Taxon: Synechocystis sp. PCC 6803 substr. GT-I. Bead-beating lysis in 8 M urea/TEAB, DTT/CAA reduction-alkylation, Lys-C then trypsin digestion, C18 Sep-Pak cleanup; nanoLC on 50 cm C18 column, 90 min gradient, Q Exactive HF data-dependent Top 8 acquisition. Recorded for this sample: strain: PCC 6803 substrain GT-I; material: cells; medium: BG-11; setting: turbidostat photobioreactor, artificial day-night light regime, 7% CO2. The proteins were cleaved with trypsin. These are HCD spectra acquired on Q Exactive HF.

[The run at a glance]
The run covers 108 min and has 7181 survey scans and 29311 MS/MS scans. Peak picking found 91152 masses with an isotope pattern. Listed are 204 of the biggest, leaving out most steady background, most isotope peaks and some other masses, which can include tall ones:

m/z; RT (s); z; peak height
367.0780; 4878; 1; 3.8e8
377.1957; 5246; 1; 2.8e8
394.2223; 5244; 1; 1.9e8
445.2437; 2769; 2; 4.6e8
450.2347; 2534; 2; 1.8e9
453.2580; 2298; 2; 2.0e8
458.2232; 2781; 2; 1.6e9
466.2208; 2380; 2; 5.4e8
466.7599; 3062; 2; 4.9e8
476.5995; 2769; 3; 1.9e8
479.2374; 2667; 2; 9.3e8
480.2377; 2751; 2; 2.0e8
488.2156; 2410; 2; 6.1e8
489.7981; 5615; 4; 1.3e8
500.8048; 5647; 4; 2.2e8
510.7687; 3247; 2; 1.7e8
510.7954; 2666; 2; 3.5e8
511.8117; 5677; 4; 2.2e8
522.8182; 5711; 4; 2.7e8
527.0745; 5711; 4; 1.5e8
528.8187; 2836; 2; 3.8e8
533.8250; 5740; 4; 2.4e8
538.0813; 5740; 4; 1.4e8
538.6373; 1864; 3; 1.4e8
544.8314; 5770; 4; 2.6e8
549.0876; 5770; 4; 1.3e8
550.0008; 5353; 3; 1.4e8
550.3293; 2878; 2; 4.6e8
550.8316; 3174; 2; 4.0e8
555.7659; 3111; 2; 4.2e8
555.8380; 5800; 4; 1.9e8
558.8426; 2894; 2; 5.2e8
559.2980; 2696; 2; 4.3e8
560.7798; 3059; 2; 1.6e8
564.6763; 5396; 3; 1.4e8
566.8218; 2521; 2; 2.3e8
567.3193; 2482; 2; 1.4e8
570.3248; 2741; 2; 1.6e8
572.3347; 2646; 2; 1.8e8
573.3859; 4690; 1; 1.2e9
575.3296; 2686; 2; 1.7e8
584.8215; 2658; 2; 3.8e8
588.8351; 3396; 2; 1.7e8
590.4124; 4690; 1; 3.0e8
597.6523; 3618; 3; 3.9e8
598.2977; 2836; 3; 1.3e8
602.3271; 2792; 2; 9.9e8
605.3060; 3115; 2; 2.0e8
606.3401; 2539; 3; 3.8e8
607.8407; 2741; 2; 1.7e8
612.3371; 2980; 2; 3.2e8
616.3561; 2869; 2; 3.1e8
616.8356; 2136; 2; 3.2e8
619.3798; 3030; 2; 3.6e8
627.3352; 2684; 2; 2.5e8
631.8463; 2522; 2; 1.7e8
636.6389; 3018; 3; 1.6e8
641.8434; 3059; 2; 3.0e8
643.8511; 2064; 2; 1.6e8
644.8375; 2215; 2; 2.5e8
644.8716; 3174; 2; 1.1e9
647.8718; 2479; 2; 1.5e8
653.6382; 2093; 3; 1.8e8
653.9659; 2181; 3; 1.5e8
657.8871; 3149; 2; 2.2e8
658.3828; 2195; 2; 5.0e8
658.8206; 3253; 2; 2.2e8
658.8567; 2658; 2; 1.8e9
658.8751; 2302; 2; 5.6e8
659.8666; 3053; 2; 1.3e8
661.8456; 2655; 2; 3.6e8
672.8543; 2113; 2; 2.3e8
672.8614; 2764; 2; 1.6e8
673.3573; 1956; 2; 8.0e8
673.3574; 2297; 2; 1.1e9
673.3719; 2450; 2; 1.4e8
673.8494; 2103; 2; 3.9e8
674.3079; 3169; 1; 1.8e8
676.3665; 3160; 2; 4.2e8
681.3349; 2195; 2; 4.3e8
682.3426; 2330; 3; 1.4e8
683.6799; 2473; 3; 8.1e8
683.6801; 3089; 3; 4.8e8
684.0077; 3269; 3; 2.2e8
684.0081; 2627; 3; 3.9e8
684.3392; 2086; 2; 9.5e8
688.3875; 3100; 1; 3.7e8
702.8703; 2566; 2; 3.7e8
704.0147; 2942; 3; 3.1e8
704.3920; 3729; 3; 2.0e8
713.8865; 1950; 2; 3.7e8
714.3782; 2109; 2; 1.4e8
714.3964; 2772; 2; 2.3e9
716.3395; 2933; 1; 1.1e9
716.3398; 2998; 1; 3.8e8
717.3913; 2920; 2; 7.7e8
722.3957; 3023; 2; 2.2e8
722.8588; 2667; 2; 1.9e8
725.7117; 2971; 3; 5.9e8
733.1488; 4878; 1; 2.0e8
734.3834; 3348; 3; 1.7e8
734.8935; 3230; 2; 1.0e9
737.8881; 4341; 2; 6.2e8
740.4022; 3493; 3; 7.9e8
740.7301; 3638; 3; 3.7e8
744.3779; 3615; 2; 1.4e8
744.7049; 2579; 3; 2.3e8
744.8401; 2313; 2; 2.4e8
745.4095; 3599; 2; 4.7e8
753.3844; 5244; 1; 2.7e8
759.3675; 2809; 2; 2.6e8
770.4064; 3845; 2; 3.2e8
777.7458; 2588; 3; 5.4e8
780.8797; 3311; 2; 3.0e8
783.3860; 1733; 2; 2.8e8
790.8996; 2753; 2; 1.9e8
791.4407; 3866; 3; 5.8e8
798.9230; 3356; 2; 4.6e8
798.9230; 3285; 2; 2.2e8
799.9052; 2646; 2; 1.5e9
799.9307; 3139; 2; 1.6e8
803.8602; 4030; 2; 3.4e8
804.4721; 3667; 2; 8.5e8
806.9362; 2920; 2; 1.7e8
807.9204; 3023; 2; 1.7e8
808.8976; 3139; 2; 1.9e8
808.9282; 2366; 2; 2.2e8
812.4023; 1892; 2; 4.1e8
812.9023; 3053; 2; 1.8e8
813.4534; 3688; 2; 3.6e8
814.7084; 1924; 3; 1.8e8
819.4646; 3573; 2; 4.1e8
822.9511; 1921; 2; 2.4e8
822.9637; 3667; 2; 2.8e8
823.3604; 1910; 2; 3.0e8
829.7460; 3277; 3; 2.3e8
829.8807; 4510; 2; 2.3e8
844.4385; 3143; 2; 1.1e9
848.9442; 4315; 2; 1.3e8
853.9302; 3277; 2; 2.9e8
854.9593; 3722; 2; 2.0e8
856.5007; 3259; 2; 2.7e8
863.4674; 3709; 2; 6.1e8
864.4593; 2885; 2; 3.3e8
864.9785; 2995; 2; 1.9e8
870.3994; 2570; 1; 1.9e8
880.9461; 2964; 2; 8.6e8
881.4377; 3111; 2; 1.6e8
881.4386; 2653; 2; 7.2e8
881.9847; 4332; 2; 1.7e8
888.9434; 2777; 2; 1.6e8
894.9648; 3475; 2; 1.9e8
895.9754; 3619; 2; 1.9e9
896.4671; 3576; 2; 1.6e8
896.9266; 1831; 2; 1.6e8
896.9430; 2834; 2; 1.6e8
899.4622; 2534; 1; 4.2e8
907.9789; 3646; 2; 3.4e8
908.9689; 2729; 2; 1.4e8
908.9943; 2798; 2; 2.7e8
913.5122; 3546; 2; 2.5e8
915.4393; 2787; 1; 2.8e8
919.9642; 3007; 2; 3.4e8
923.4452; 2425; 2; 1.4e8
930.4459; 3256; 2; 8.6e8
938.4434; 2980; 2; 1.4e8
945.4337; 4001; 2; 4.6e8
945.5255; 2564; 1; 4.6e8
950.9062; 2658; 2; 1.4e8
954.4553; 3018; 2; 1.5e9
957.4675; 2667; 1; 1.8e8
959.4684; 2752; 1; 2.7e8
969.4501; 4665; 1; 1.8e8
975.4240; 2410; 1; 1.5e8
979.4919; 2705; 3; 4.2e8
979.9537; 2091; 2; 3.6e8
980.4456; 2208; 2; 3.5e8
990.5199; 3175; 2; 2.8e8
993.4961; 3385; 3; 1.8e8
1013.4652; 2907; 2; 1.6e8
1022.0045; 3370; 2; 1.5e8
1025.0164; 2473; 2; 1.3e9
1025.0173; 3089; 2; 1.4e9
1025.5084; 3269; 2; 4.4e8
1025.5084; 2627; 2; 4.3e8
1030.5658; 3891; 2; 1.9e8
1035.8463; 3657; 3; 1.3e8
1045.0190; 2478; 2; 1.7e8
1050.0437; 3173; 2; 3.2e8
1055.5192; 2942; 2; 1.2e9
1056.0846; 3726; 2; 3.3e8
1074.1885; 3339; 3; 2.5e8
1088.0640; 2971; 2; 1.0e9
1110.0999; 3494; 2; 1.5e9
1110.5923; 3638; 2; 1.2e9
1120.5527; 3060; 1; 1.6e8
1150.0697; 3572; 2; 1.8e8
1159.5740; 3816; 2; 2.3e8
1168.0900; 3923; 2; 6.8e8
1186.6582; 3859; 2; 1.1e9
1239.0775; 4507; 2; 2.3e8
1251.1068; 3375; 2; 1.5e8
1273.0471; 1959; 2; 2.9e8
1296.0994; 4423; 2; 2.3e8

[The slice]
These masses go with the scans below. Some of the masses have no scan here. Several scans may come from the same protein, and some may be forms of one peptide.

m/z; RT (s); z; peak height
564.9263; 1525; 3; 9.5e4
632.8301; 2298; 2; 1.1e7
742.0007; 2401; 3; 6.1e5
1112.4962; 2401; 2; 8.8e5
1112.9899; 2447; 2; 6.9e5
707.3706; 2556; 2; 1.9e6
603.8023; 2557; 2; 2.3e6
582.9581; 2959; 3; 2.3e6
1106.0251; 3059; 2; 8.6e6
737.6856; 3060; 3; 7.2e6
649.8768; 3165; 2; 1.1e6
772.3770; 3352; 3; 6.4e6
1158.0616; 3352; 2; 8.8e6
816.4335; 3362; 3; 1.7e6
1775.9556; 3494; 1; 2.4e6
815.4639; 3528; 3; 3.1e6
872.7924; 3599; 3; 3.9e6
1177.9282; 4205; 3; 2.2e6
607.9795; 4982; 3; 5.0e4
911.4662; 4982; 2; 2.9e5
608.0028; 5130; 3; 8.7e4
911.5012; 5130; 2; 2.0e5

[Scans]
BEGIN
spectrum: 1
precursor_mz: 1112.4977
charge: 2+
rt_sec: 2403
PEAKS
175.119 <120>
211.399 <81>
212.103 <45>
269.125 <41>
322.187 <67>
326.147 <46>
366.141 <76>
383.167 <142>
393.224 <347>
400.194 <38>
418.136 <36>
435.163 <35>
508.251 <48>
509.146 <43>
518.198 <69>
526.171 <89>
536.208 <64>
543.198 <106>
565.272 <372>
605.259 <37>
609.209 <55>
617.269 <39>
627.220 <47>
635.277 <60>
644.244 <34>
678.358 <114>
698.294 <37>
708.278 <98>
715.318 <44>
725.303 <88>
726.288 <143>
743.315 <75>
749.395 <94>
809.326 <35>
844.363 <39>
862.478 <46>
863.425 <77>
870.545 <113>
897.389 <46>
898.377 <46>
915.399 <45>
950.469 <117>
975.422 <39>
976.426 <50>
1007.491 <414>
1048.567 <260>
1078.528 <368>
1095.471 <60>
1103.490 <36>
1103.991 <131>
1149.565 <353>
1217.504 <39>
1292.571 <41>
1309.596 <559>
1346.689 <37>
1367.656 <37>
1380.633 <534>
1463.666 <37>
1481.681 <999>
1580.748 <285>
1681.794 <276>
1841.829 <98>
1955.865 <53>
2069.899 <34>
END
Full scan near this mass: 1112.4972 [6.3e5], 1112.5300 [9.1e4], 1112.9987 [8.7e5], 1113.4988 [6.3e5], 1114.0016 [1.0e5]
Peak labels:
175.119 → y1 +R
322.187 → y2 +F
393.224 → y3 +A
508.251 → y4 +D
565.272 → y5 +G
678.358 → y6 +I
749.395 → y7 +A
950.469 → y9 +SN
1007.491 → y10 +G
1078.528 → y11 +A
1149.565 → y12 +A
1309.596 → y13 +C[+57.0215]
1380.633 → y14 +A
1481.681 → y15 +T
1580.748 → y16 +V
1681.794 → y17 +T
1841.829 → y18 +C[+57.0215]
1955.865 → y19 +N
2069.899 → y20 +N
269.125 → b3 +GPN
383.167 → b4 +N
543.198 → b5 +C[+57.0215]
644.244 → b6 +T
743.315 → b7 +V
844.363 → b8 +T
915.399 → b9 +A
1217.504 → b12 +C[+57.0215]AA
1292.571 → y13-NH3
1463.666 → y15-H2O
366.141 → b4-NH3
526.171 → b5-NH3
627.220 → b6-NH3
725.303 → b7-H2O
726.288 → b7-NH3
897.389 → b9-H2O
898.377 → b9-NH3
715.318 → a7
1103.490 → parent-H2O²⁺
1103.991 → parent-NH3²⁺
212.103 → internal PN
326.147 → internal PNN
Peptide call: GPNNC[+57.0215]TVTAC[+57.0215]AAGSNAIGDAFR [very strong, 99%]

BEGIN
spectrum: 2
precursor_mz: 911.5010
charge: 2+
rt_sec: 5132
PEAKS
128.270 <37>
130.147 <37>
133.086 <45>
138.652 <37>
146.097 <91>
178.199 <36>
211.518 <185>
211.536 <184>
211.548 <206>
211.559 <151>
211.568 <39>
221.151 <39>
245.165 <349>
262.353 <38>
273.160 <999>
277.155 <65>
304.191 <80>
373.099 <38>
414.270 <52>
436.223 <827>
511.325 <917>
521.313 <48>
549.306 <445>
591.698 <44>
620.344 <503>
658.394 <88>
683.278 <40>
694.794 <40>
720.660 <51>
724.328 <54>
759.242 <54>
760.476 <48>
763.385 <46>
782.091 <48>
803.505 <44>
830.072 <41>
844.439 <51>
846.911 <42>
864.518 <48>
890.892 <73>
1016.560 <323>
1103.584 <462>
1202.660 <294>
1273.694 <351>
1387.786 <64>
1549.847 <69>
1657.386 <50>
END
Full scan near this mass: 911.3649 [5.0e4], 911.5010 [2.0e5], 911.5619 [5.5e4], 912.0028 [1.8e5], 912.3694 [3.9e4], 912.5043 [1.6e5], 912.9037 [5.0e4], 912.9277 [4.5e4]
Peak labels:
414.270 → y4
511.325 → y5 +P
658.394 → y6 +F
1016.560 → y9 +PNF
1103.584 → y10 +S
1202.660 → y11 +V
1273.694 → y12 +A
1549.847 → y14 +YL
273.160 → b2 +[+26.0157]-VF
436.223 → b3 +Y
549.306 → b4 +L
620.344 → b5 +A
245.165 → a2
521.313 → a4
277.155 → internal YL
Peptide call: [+26.0157]-VFYLAVSPNFFPPGIK [strong, 90%]

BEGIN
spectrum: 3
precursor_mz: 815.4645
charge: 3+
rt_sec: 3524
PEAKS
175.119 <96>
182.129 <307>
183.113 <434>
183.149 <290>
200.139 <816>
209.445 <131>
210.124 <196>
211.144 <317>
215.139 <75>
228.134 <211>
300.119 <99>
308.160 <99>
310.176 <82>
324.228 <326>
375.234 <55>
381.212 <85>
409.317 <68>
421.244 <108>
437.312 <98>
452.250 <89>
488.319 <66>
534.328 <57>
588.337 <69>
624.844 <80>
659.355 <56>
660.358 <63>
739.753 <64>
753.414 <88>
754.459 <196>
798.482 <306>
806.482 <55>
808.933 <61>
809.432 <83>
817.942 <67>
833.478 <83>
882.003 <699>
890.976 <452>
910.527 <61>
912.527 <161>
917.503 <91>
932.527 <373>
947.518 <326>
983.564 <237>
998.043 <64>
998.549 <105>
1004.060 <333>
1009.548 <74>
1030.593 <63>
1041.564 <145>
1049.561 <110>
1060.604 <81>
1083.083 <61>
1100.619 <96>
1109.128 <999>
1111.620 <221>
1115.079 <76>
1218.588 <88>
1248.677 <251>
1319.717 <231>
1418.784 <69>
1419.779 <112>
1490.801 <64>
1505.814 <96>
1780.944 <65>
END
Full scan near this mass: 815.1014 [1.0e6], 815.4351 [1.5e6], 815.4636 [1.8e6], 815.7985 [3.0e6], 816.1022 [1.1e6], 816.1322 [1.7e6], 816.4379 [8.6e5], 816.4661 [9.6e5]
Peak labels:
175.119 → y1 +R
375.234 → y3 +SL
488.319 → y4 +L
798.482 → y7 +PNV
912.527 → y8 +N
983.564 → y9 +A
1111.620 → y10 +Q
1248.677 → y11 +H
624.844 → y11²⁺
1319.717 → y12 +A
660.358 → y12²⁺
1418.784 → y13 +V
1505.814 → y14 +S
753.414 → y14²⁺
1780.944 → y16 +FQ
890.976 → y16²⁺
947.518 → y17²⁺ +I
1004.060 → y18²⁺ +L
1060.604 → y19²⁺ +L
1109.128 → y20²⁺ +P
739.753 → y20³⁺
228.134 → b2 +QV
808.933 → y15-NH3²⁺
1100.619 → y20-NH3²⁺
210.124 → b2-H2O
308.160 → b3-NH3
421.244 → b4-NH3
534.328 → b5-NH3
200.139 → a2
183.149 → internal PL-CO
211.144 → internal PL
324.228 → internal PLL
437.312 → internal PLLI
809.432 → y15-NH3²⁺+i
1419.779 → y13+i
Peptide call: QVPLLIFQSVAHQANPNVLSLR [very strong, 99%]

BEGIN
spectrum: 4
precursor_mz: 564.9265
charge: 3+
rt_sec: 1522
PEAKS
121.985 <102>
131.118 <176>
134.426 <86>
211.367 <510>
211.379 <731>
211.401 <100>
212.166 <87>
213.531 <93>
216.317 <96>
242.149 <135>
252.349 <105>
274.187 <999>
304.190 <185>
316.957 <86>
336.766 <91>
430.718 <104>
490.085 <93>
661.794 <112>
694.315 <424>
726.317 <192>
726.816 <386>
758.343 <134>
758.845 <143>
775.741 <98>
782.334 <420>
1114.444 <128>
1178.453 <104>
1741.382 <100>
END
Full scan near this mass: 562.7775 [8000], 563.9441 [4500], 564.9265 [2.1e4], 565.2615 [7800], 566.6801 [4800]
Peak labels:
274.187 → y2 +VR
430.718 → y7²⁺
661.794 → y10²⁺ +WM[+15.9949]E
726.317 → y11²⁺ +E
242.149 → b2 +IQ
694.315 → y11-CH4SO²⁺
Peptide call: IQEWM[+15.9949]EERGEDVR [strong, 90%]

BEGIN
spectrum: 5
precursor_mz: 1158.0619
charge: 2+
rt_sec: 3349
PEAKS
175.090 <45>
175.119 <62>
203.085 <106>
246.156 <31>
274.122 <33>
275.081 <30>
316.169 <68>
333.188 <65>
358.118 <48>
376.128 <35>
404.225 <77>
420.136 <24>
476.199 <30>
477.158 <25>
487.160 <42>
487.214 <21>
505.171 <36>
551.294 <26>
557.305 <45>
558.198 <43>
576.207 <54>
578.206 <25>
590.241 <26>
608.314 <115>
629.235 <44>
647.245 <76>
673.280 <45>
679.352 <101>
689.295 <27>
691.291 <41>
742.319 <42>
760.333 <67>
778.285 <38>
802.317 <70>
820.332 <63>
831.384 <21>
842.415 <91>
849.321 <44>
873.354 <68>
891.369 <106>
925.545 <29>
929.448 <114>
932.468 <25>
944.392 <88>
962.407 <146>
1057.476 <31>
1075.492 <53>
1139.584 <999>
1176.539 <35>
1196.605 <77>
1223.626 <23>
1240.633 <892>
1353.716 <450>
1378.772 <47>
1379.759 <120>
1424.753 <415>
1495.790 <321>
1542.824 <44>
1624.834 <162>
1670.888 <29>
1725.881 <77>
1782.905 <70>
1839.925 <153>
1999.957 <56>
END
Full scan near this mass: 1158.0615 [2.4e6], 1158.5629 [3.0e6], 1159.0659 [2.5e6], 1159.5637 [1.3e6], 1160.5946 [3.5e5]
Peak labels:
175.119 → y1 +R
246.156 → y2 +A
333.188 → y3 +S
404.225 → y4 +A
551.294 → y5 +F
608.314 → y6 +G
679.352 → y7 +A
842.415 → y8 +Y
929.448 → y9 +S
1139.584 → y11 +PL
1240.633 → y12 +T
1353.716 → y13 +I
1424.753 → y14 +A
1495.790 → y15 +A
1624.834 → y16 +E
1725.881 → y17 +T
1782.905 → y18 +G
1839.925 → y19 +G
1999.957 → y20 +C[+57.0215]
203.085 → b2 +AM
316.169 → b3 +I
476.199 → b4 +C[+57.0215]
590.241 → b6 +GG
691.291 → b7 +T
820.332 → b8 +E
891.369 → b9 +A
962.407 → b10 +A
1075.492 → b11 +I
1176.539 → b12 +T
673.280 → b7-H2O
802.317 → b8-H2O
873.354 → b9-H2O
944.392 → b10-H2O
1057.476 → b11-H2O
175.090 → a2
274.122 → internal IC[+57.0215]
275.081 → internal C[+57.0215]GG
376.128 → internal C[+57.0215]GGT
Peptide call: AMIC[+57.0215]GGTEAAITPLSYAGFASAR [very strong, 99%]

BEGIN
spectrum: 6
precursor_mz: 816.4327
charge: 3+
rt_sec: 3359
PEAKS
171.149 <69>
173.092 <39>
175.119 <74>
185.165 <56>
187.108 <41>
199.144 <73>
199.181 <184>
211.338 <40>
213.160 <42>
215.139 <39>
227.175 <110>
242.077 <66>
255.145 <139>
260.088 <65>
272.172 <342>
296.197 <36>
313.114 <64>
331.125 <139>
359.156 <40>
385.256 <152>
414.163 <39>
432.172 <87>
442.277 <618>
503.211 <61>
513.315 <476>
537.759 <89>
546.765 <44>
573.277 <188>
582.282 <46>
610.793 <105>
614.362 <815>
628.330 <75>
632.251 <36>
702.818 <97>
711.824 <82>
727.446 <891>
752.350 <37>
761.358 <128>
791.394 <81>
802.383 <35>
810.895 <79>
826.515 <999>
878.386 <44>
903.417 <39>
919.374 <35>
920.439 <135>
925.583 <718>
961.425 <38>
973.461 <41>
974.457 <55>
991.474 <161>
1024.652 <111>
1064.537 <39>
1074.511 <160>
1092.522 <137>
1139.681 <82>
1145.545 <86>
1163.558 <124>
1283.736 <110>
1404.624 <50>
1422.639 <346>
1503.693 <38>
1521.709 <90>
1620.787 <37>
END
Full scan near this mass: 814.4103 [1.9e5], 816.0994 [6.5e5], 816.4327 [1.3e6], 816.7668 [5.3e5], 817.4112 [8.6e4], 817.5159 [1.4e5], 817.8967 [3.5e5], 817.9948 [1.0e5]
Peak labels:
175.119 → y1 +R
272.172 → y2 +P
385.256 → y3 +L
442.277 → y4 +G
513.315 → y5 +A
614.362 → y6 +T
727.446 → y7 +I
826.515 → y8 +V
925.583 → y9 +V
1024.652 → y10 +V
1139.681 → y11 +D
1283.736 → y13 +GS
227.175 → b2 +II
628.330 → b6
791.394 → b7 +Y
920.439 → b8 +E
991.474 → b9 +A
1092.522 → b10 +T
1163.558 → b11 +A
1422.639 → b14 +GSD
1521.709 → b15 +V
1620.787 → b16 +V
255.145 → y2-NH3
903.417 → b8-NH3
973.461 → b9-H2O
1074.511 → b10-H2O
1145.545 → b11-H2O
1404.624 → b14-H2O
1503.693 → b15-H2O
199.181 → a2
171.149 → internal VV-CO
173.092 → internal AT
185.165 → internal VI-CO
199.144 → internal VV
213.160 → internal VI
215.139 → internal IT
242.077 → internal GSD-H2O
260.088 → internal GSD
331.125 → internal AGSD
359.156 → internal GSDV
974.457 → b9-H2O+i
Peptide call: IIGTNEYEATAGSDVVVITAGLPR via the M+1 peak [very strong, 99%]

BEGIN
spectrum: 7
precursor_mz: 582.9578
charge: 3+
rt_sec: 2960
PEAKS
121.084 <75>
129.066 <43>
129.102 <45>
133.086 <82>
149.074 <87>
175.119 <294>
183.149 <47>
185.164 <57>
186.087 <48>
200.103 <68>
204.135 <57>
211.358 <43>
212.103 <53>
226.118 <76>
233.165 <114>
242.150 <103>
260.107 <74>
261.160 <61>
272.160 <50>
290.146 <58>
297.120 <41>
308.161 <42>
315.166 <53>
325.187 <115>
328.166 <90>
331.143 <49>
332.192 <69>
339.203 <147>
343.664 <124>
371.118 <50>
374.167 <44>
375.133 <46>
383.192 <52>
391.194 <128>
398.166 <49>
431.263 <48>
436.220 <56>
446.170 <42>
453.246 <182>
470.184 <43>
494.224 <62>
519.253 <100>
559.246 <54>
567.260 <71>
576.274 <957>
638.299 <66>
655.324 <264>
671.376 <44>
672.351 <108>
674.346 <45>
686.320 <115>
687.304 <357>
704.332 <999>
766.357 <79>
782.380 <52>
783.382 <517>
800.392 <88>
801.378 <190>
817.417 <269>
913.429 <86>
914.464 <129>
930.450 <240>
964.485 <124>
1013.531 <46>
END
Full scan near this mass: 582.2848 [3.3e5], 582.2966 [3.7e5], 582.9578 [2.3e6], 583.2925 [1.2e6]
Peak labels:
175.119 → y1 +R
290.146 → y2 +D
391.194 → y3 +T
519.253 → y4 +Q
576.274 → y5 +G
704.332 → y6 +Q
817.417 → y7 +L
964.485 → y8 +F
212.103 → b2 +NP
325.187 → b3 +I
453.246 → b4 +Q
655.324 → b6 +MA
783.382 → b7 +Q
930.450 → b8 +F
374.167 → y3-NH3
559.246 → y5-NH3
686.320 → y6-H2O
687.304 → y6-NH3
343.664 → y6-H2O²⁺
800.392 → y7-NH3
308.161 → b3-NH3
436.220 → b4-NH3
567.260 → b5-NH3
638.299 → b6-NH3
766.357 → b7-NH3
913.429 → b8-NH3
186.087 → internal QG
200.103 → internal AQ
233.165 → internal FL-CO
242.150 → internal IQ
260.107 → internal QM
261.160 → internal FL
331.143 → internal QMA
339.203 → internal PIQ
Peptide call: NPIQMAQFLQGQTDR [very strong, 99%]

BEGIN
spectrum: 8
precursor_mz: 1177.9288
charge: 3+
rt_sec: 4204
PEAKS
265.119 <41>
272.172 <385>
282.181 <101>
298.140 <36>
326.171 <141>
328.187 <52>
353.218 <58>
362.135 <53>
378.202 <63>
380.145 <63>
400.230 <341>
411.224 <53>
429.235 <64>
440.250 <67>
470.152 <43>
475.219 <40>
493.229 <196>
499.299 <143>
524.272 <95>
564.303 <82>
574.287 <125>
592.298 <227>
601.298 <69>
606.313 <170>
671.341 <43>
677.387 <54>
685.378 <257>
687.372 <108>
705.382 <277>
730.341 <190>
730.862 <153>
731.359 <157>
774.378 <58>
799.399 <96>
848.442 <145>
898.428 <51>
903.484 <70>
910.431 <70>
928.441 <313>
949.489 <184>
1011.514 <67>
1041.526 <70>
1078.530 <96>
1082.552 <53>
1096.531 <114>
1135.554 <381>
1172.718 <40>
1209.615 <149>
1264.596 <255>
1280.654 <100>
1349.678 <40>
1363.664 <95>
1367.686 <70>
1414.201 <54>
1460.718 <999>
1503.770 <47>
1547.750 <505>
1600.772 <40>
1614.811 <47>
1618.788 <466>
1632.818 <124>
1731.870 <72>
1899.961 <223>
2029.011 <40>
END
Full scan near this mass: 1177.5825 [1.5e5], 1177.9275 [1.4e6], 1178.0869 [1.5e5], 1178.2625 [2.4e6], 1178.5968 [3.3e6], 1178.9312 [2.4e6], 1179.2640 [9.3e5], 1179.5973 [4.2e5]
Peak labels:
272.172 → y2 +PR
400.230 → y3 +Q
499.299 → y4 +V
685.378 → y5 +W
848.442 → y6 +Y
949.489 → y7 +T
1078.530 → y8 +E
1135.554 → y9 +G
1264.596 → y10 +E
1363.664 → y11 +V
1460.718 → y12 +P
730.862 → y12²⁺
1547.750 → y13 +S
774.378 → y13²⁺
1618.788 → y14 +A
1731.870 → y15 +I
1899.961 → y17 +PA
2029.011 → y18 +E
1414.201 → y25²⁺
328.187 → b3 +LVD
429.235 → b4 +T
592.298 → b5 +Y
705.382 → b6 +L
903.484 → b8 +PT
1503.770 → b13
1632.818 → b14 +E
1600.772 → y14-H2O
411.224 → b4-H2O
574.287 → b5-H2O
687.372 → b6-H2O
1614.811 → b14-H2O
564.303 → a5
677.387 → a6
265.119 → internal TY
282.181 → internal PAI
298.140 → internal EPA
326.171 → internal PLD
353.218 → internal PAIA
362.135 → internal DTY-H2O
378.202 → internal TYL
380.145 → internal DTY
440.250 → internal PAIAS
493.229 → internal DTYL
524.272 → internal PTPLD
601.298 → internal PLDFQ
671.341 → internal PTPLDF
730.341 → internal PLDFQE
731.359 → y12²⁺+i
Peptide call: LVDTYLPTPLDFQEPAIASPVEGETYWVQPR [very strong, 99%]

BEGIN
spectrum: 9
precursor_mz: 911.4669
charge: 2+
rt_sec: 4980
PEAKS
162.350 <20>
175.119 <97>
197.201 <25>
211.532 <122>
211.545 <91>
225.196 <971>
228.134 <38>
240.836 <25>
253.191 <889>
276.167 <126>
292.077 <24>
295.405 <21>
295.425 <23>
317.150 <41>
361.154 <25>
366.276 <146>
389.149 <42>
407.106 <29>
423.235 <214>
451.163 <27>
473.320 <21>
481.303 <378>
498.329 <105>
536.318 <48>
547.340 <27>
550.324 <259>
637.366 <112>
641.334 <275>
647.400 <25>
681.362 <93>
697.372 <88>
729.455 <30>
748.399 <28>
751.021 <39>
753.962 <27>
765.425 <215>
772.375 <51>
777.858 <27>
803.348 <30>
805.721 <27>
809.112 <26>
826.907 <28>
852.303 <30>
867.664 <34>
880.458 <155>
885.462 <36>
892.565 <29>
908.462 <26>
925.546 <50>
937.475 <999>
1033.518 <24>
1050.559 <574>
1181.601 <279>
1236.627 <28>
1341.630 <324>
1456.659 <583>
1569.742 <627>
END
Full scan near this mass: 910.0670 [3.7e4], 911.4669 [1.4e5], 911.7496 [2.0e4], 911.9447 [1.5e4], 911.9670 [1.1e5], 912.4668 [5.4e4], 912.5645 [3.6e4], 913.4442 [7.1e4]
Peak labels:
175.119 → y1 +R
276.167 → y2 +T
423.235 → y3 +F
536.318 → y4 +L
637.366 → y5 +T
765.425 → y6 +Q
880.458 → y7 +D
937.475 → y8 +G
1050.559 → y9 +L
1181.601 → y10 +M
1341.630 → y11 +C[+57.0215]
1456.659 → y12 +D
1569.742 → y13 +L
253.191 → b2 +[+26.0157]-LL
366.276 → b3 +L
481.303 → b4 +D
641.334 → b5 +C[+57.0215]
772.375 → b6 +M
885.462 → b7 +L
748.399 → y6-NH3
225.196 → a2
292.077 → internal C[+57.0215]M
389.149 → internal LDC[+57.0215]
407.106 → internal DC[+57.0215]M
Peptide call: [+26.0157]-LLLDC[+57.0215]MLGDQTLFTR [strong, 85%]

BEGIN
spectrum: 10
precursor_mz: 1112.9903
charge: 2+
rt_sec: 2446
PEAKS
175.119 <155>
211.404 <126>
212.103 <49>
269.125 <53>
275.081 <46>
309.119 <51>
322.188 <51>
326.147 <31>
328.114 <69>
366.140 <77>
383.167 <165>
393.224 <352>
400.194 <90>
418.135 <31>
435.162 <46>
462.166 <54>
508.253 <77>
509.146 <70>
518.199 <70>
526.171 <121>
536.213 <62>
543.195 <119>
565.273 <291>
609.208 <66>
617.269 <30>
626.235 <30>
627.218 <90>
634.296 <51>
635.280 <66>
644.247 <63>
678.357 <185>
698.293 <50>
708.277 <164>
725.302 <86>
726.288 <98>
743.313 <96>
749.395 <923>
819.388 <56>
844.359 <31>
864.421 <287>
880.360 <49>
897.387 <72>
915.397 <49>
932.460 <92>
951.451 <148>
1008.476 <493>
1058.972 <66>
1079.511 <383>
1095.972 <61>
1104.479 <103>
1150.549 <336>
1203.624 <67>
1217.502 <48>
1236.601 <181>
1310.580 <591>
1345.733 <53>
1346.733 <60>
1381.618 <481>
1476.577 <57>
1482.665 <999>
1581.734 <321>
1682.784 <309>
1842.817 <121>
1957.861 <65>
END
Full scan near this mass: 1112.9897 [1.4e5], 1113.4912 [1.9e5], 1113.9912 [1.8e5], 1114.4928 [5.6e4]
Against scan 1, this peptide measures about 0.99 Da heavier. Recurring here: that scan's b12, y1, y2, y3, y4, y5, y6 and y7. Moved by the same mass: scan 1's y9 to 951.451, y10 to 1008.476, y11 to 1079.511, y12 to 1150.549, y13 to 1310.580.
Peak labels:
175.119 → y1 +R
322.188 → y2 +F
393.224 → y3 +A
508.253 → y4 +D
565.273 → y5 +G
678.357 → y6 +I
749.395 → y7 +A
864.421 → y8 +N[+0.9840]
951.451 → y9 +S
1008.476 → y10 +G
1079.511 → y11 +A
1150.549 → y12 +A
1310.580 → y13 +C[+57.0215]
1381.618 → y14 +A
1482.665 → y15 +T
1581.734 → y16 +V
1682.784 → y17 +T
1842.817 → y18 +C[+57.0215]
269.125 → b3 +GPN
383.167 → b4 +N
543.195 → b5 +C[+57.0215]
644.247 → b6 +T
743.313 → b7 +V
844.359 → b8 +T
915.397 → b9 +A
1217.502 → b12 +C[+57.0215]AA
1476.577 → b15 +GSN[+0.9840]
366.140 → b4-NH3
526.171 → b5-NH3
626.235 → b6-H2O
627.218 → b6-NH3
725.302 → b7-H2O
726.288 → b7-NH3
897.387 → b9-H2O
1104.479 → parent-NH3²⁺
212.103 → internal PN
275.081 → internal NC[+57.0215]
326.147 → internal PNN
Peptide call: GPNNC[+57.0215]TVTAC[+57.0215]AAGSN[+0.9840]AIGDAFR [very strong, 99%]

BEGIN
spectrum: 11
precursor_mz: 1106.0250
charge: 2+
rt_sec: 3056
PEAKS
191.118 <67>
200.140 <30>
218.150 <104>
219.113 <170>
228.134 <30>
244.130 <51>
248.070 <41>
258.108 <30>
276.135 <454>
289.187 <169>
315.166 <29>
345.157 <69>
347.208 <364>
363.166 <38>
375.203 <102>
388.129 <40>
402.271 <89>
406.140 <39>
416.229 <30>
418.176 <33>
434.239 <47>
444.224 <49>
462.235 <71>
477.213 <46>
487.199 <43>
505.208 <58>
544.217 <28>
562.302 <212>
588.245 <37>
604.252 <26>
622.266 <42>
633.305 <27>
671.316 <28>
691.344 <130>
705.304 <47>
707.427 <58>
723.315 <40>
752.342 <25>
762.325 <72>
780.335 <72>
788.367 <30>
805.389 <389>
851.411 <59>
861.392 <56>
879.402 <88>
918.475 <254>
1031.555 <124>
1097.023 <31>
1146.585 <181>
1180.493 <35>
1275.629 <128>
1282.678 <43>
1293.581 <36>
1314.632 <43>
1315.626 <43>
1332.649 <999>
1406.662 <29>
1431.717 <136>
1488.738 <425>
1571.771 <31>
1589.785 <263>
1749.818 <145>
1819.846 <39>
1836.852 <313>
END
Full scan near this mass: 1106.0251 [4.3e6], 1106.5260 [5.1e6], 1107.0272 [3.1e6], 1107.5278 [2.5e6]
Peak labels:
218.150 → y2 +AK
289.187 → y3 +A
402.271 → y4 +L
562.302 → y5 +C[+57.0215]
691.344 → y6 +E
805.389 → y7 +N
918.475 → y8 +I
1031.555 → y9 +I
1146.585 → y10 +D
1275.629 → y11 +E
1332.649 → y12 +G
1431.717 → y13 +V
1488.738 → y14 +G
1589.785 → y15 +T
1749.818 → y16 +C[+57.0215]
1836.852 → y17 +S
219.113 → b2 +FA
276.135 → b3 +G
375.203 → b4 +V
462.235 → b5 +S
622.266 → b6 +C[+57.0215]
723.315 → b7 +T
780.335 → b8 +G
879.402 → b9 +V
1180.493 → b12 +GED
1293.581 → b13 +I
1406.662 → b14 +I
200.140 → y2-H2O
788.367 → y7-NH3
1314.632 → y12-H2O
1315.626 → y12-NH3
1571.771 → y15-H2O
444.224 → b5-H2O
604.252 → b6-H2O
705.304 → b7-H2O
762.325 → b8-H2O
861.392 → b9-H2O
191.118 → a2
347.208 → a4
434.239 → a5
752.342 → a8
851.411 → a9
1097.023 → parent-H2O²⁺
228.134 → internal IN
244.130 → internal GVS
248.070 → internal SC[+57.0215]
315.166 → internal AGVS
345.157 → internal C[+57.0215]LA
406.140 → internal SC[+57.0215]TG
418.176 → internal C[+57.0215]TGV
Peptide call: FAGVSC[+57.0215]TGVGEDIINEC[+57.0215]LAAK [very strong, 99%]

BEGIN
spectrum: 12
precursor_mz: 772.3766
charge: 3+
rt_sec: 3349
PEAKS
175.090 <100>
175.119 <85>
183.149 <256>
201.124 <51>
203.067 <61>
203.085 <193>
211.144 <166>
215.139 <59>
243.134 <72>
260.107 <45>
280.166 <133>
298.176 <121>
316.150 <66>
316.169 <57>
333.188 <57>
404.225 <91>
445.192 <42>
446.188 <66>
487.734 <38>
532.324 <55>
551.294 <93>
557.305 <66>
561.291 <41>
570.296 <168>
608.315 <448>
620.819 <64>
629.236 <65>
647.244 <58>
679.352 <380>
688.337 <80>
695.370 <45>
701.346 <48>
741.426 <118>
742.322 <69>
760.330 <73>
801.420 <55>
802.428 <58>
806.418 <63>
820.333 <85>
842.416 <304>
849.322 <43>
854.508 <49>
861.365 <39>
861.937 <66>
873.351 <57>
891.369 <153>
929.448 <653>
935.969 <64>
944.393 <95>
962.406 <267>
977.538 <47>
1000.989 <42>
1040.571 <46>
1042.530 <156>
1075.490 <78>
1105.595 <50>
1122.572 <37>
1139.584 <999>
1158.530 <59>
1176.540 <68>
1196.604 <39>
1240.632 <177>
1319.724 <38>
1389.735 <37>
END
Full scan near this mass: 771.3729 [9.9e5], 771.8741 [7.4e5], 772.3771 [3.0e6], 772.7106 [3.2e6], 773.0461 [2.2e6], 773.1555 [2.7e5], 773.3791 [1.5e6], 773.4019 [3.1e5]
Same neutral mass as scan 5, at another charge and at about the same time. The peaks in common include scan 5's y4, y5, y6, y7, y8, y9, y11 and y12.
Peak labels:
175.119 → y1 +R
333.188 → y3 +SA
404.225 → y4 +A
551.294 → y5 +F
608.315 → y6 +G
679.352 → y7 +A
842.416 → y8 +Y
929.448 → y9 +S
1042.530 → y10 +L
1139.584 → y11 +P
570.296 → y11²⁺
1240.632 → y12 +T
620.819 → y12²⁺
203.085 → b2 +AM
316.169 → b3 +I
820.333 → b8
891.369 → b9 +A
962.406 → b10 +A
1075.490 → b11 +I
1176.540 → b12 +T
561.291 → y11-H2O²⁺
944.393 → b10-H2O
1158.530 → b12-H2O
175.090 → a2
183.149 → internal PL-CO
201.124 → internal LS
211.144 → internal PL
215.139 → internal IT
280.166 → internal PLS-H2O
298.176 → internal PLS
Peptide call: AMIC[+57.0215]GGTEAAITPLSYAGFASAR [very strong, 99%]

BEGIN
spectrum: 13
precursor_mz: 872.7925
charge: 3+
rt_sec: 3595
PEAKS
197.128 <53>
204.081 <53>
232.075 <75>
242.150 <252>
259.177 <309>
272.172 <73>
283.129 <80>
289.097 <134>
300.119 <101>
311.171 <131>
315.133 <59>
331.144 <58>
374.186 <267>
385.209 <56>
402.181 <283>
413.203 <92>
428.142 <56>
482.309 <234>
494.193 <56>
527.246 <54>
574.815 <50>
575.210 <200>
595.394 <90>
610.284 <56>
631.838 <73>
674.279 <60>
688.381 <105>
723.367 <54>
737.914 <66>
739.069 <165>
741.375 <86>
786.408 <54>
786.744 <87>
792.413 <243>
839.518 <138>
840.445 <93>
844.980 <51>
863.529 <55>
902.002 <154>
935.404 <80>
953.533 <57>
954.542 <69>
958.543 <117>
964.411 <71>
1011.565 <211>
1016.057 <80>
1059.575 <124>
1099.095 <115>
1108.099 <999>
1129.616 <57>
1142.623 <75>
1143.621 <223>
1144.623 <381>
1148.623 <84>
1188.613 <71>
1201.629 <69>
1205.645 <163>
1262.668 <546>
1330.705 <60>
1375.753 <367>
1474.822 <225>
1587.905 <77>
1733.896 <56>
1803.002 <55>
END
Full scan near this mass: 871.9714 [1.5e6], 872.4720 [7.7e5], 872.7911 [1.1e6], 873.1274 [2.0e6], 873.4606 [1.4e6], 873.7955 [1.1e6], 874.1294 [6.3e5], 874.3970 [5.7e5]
Peak labels:
272.172 → y2 +PR
482.309 → y4 +PL
595.394 → y5 +L
839.518 → y7 +LM
954.542 → y8 +D
1011.565 → y9 +G
1148.623 → y10 +H
574.815 → y10²⁺
1205.645 → y11 +G
1262.668 → y12 +G
631.838 → y12²⁺
1375.753 → y13 +L
688.381 → y13²⁺
1474.822 → y14 +V
737.914 → y14²⁺
1587.905 → y15 +L
844.980 → y16²⁺ +T
1803.002 → y17 +N
902.002 → y17²⁺
958.543 → y18²⁺ +I
1016.057 → y19²⁺ +D
1059.575 → y20²⁺ +S
1108.099 → y21²⁺ +P
792.413 → y22³⁺ +C[+57.0215]
242.150 → b3 +LGA
402.181 → b4 +C[+57.0215]
1188.613 → y11-NH3
1099.095 → y21-H2O²⁺
374.186 → a4
204.081 → internal AC[+57.0215]-CO
232.075 → internal AC[+57.0215]
289.097 → internal GAC[+57.0215]
300.119 → internal PSD
413.203 → internal PSDI
527.246 → internal PSDIN
Peptide call: LGAC[+57.0215]PSDINTLVLGGHGDLMLPLPR [very strong, 99%]

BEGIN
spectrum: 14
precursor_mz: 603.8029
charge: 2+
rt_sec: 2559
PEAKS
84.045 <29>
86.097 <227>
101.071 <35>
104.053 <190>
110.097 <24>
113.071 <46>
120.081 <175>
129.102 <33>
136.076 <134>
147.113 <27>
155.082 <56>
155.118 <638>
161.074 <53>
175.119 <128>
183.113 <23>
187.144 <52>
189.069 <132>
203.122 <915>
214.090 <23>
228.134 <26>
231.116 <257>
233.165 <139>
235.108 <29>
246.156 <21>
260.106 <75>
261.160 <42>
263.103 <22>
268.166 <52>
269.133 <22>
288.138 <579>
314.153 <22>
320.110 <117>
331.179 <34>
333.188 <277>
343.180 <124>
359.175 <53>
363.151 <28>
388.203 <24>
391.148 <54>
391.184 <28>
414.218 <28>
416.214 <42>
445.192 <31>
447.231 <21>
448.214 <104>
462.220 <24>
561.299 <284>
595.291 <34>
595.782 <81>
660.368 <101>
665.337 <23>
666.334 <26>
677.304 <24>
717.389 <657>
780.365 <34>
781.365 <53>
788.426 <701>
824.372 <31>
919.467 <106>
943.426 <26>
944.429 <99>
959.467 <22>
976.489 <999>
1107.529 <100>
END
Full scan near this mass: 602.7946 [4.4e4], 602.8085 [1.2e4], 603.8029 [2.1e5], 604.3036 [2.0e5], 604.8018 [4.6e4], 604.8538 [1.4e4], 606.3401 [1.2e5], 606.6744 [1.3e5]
Peak labels:
175.119 → y1 +R
246.156 → y2 +A
333.188 → y3 +S
448.214 → y4 +D
561.299 → y5 +L
660.368 → y6 +V
717.389 → y7 +G
788.426 → y8 +A
919.467 → y9 +M
976.489 → y10 +G
1107.529 → y11 +M
231.116 → b2 +VM
288.138 → b3 +G
959.467 → y10-NH3
203.122 → a2
595.291 → parent-NH3²⁺
161.074 → internal MG-CO
189.069 → internal MG
228.134 → internal AGV
260.106 → internal GMA
320.110 → internal MGM
359.175 → internal MAGV
391.148 → internal MGMA
86.097 → Imm-L/I
104.053 → Imm-M
Peptide call: VMGMAGVLDSAR [very strong, 99%]

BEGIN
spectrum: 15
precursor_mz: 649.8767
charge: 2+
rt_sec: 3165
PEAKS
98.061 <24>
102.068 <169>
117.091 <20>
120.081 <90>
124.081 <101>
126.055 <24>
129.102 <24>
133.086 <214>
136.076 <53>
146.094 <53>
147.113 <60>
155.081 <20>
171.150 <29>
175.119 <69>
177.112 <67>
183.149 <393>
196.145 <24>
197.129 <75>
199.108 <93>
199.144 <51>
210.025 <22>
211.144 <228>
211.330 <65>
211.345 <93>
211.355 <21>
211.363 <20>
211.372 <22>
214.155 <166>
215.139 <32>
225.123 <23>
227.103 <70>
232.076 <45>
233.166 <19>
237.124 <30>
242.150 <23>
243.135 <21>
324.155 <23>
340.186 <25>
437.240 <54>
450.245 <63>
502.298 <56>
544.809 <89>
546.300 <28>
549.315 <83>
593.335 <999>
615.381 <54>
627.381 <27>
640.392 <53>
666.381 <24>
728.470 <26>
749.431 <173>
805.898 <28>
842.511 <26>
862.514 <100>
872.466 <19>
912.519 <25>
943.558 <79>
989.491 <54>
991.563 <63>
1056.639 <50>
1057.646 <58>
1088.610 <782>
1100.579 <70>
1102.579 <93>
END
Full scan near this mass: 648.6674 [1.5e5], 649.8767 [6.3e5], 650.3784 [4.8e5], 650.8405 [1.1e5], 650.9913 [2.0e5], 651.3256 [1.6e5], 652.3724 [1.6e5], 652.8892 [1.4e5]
Peak labels:
175.119 → y1 +R
450.245 → y4 +GFA
549.315 → y5 +V
749.431 → y7 +TV
862.514 → y8 +L
991.563 → y9 +E
1088.610 → y10 +P
544.809 → y10²⁺
593.335 → y11²⁺ +P
211.144 → b2 +LP
437.240 → b4 +PE
183.149 → a2
171.150 → internal VV-CO
197.129 → internal LT-H2O
199.108 → internal PE-CO
199.144 → internal VV
215.139 → internal LT
225.123 → internal EL-H2O
227.103 → internal PE
243.135 → internal EL
324.155 → internal PPE
340.186 → internal PEL
120.081 → Imm-F
Peptide call: LPPELTVVGFAR [very strong, 99%]

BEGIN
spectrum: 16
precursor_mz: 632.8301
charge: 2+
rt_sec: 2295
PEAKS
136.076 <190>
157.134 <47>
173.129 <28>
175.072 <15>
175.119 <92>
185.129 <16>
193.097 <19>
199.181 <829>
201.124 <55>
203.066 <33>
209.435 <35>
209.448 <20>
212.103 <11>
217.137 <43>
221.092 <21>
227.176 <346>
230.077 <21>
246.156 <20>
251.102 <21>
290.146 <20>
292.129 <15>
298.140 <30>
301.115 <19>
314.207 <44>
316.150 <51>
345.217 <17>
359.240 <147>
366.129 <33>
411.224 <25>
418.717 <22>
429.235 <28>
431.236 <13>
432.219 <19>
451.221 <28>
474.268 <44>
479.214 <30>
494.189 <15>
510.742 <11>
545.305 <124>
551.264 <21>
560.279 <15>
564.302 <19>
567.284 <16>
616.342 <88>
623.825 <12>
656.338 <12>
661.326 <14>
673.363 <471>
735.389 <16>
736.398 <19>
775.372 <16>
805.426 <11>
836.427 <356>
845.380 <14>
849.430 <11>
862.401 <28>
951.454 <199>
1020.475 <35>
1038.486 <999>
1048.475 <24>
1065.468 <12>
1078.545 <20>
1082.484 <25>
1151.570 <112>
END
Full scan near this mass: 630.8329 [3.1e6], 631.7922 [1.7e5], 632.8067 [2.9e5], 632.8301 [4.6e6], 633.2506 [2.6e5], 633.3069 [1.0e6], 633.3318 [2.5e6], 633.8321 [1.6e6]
Peak labels:
175.119 → y1 +R
246.156 → y2 +A
359.240 → y3 +L
474.268 → y4 +D
545.305 → y5 +A
616.342 → y6 +A
673.363 → y7 +G
836.427 → y8 +Y
418.717 → y8²⁺
951.454 → y9 +D
1038.486 → y10 +S
1151.570 → y11 +L
227.176 → b2 +IL
314.207 → b3 +S
429.235 → b4 +D
656.338 → y7-NH3
1020.475 → y10-H2O
510.742 → y10-H2O²⁺
567.284 → y11-H2O²⁺
411.224 → b4-H2O
199.181 → a2
623.825 → parent-H2O²⁺
157.134 → internal LA-CO
173.129 → internal LS-CO
175.072 → internal SD-CO
185.129 → internal LA
193.097 → internal YG-CO
201.124 → internal LS
203.066 → internal SD
221.092 → internal YG
292.129 → internal YGA
298.140 → internal LSD-H2O
316.150 → internal LSD
366.129 → internal SDY
479.214 → internal LSDY
136.076 → Imm-Y
Peptide call: ILSDYGAADLAR [very strong, 99%]

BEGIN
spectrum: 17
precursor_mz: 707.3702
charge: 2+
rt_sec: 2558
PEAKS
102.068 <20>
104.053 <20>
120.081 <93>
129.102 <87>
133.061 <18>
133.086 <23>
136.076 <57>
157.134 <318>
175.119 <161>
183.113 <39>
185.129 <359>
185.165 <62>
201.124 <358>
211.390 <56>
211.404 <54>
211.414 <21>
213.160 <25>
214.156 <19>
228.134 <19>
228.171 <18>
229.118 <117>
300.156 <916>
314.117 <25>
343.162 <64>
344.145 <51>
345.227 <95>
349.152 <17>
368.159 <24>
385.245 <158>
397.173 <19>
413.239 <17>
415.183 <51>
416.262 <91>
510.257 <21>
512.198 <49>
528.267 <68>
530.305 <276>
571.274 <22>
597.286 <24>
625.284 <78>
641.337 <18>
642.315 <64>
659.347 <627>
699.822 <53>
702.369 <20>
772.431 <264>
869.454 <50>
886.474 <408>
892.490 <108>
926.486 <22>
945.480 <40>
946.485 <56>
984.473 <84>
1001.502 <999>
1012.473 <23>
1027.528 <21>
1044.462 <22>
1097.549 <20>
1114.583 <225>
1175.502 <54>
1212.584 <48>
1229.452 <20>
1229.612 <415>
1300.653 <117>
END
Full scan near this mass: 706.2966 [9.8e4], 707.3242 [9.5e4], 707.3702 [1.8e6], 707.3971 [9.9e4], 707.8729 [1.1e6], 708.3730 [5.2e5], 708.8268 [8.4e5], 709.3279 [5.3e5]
Peak labels:
175.119 → y1 +R
345.227 → y3 +GI
416.262 → y4 +A
530.305 → y5 +N
659.347 → y6 +E
772.431 → y7 +L
886.474 → y8 +N
1001.502 → y9 +N[+0.9840]
1114.583 → y10 +I
1229.612 → y11 +D
1300.653 → y12 +A
185.129 → b2 +LA
300.156 → b3 +D
413.239 → b4 +I
528.267 → b5 +N[+0.9840]
642.315 → b6 +N
641.337 → y6-H2O
869.454 → y8-NH3
984.473 → y9-NH3
1212.584 → y11-NH3
510.257 → b5-H2O
625.284 → b6-NH3
157.134 → a2
385.245 → a4
201.124 → internal DI-CO
228.134 → internal NL
229.118 → internal DI
343.162 → internal IN[+0.9840]N
344.145 → internal DIN[+0.9840]
415.183 → internal ADIN[+0.9840]
Peptide call: LADIN[+0.9840]NLENAGIR [very strong, 99%]

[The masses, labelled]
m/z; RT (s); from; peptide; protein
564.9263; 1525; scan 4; IQEWM[+15.9949]EERGEDVR; sll0422
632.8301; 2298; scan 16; ILSDYGAADLAR; sll0422
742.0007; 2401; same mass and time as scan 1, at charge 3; GPNNC[+57.0215]TVTAC[+57.0215]AAGSNAIGDAFR; fabF
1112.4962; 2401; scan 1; GPNNC[+57.0215]TVTAC[+57.0215]AAGSNAIGDAFR; fabF
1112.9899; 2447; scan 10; GPNNC[+57.0215]TVTAC[+57.0215]AAGSN[+0.9840]AIGDAFR; fabF
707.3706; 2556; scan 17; LADIN[+0.9840]NLENAGIR; zwf
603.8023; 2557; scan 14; VMGMAGVLDSAR; mdh
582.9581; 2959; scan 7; NPIQMAQFLQGQTDR; sll0422
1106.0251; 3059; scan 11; FAGVSC[+57.0215]TGVGEDIINEC[+57.0215]LAAK; sll0422
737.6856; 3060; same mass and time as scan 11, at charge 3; FAGVSC[+57.0215]TGVGEDIINEC[+57.0215]LAAK; sll0422
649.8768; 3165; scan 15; LPPELTVVGFAR; zwf
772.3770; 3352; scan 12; AMIC[+57.0215]GGTEAAITPLSYAGFASAR; fabF
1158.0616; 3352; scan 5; AMIC[+57.0215]GGTEAAITPLSYAGFASAR; fabF
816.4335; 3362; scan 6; IIGTNEYEATAGSDVVVITAGLPR via the M+1 peak; mdh
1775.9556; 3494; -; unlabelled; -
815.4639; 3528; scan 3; QVPLLIFQSVAHQANPNVLSLR; zwf
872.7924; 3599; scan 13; LGAC[+57.0215]PSDINTLVLGGHGDLMLPLPR; mdh
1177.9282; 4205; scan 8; LVDTYLPTPLDFQEPAIASPVEGETYWVQPR; glgX
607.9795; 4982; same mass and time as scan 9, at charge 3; [+26.0157]-LLLDC[+57.0215]MLGDQTLFTR; zwf
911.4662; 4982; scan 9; [+26.0157]-LLLDC[+57.0215]MLGDQTLFTR; zwf
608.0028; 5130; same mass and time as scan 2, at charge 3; [+26.0157]-VFYLAVSPNFFPPGIK; zwf
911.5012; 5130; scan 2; [+26.0157]-VFYLAVSPNFFPPGIK; zwf

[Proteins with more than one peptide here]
- Scans 1, 5, 10 and 12: 2 peptides of 3-oxoacyl-[acyl-carrier-protein] synthase 2 (fabF, P73283). These scans cover residues 158-179 and 188-210 of its 416 residues.
- Scans 2, 3, 9, 15 and 17: 5 peptides of Glucose-6-phosphate 1-dehydrogenase (zwf, P73411). These scans cover residues 51-62, 132-147, 293-305, 374-395 and 441-455 of its 509 residues.
- Scans 4, 7, 11 and 16: 4 peptides of Isoaspartyl peptidase/L-asparaginase (sll0422, P74383). These scans cover residues 100-126, 141-153 and 216-236 of its 329 residues.
- Scans 6, 13 and 14: 3 peptides of Malate dehydrogenase (mdh, Q55383). These scans cover residues 70-93, 151-162 and 171-195 of its 324 residues.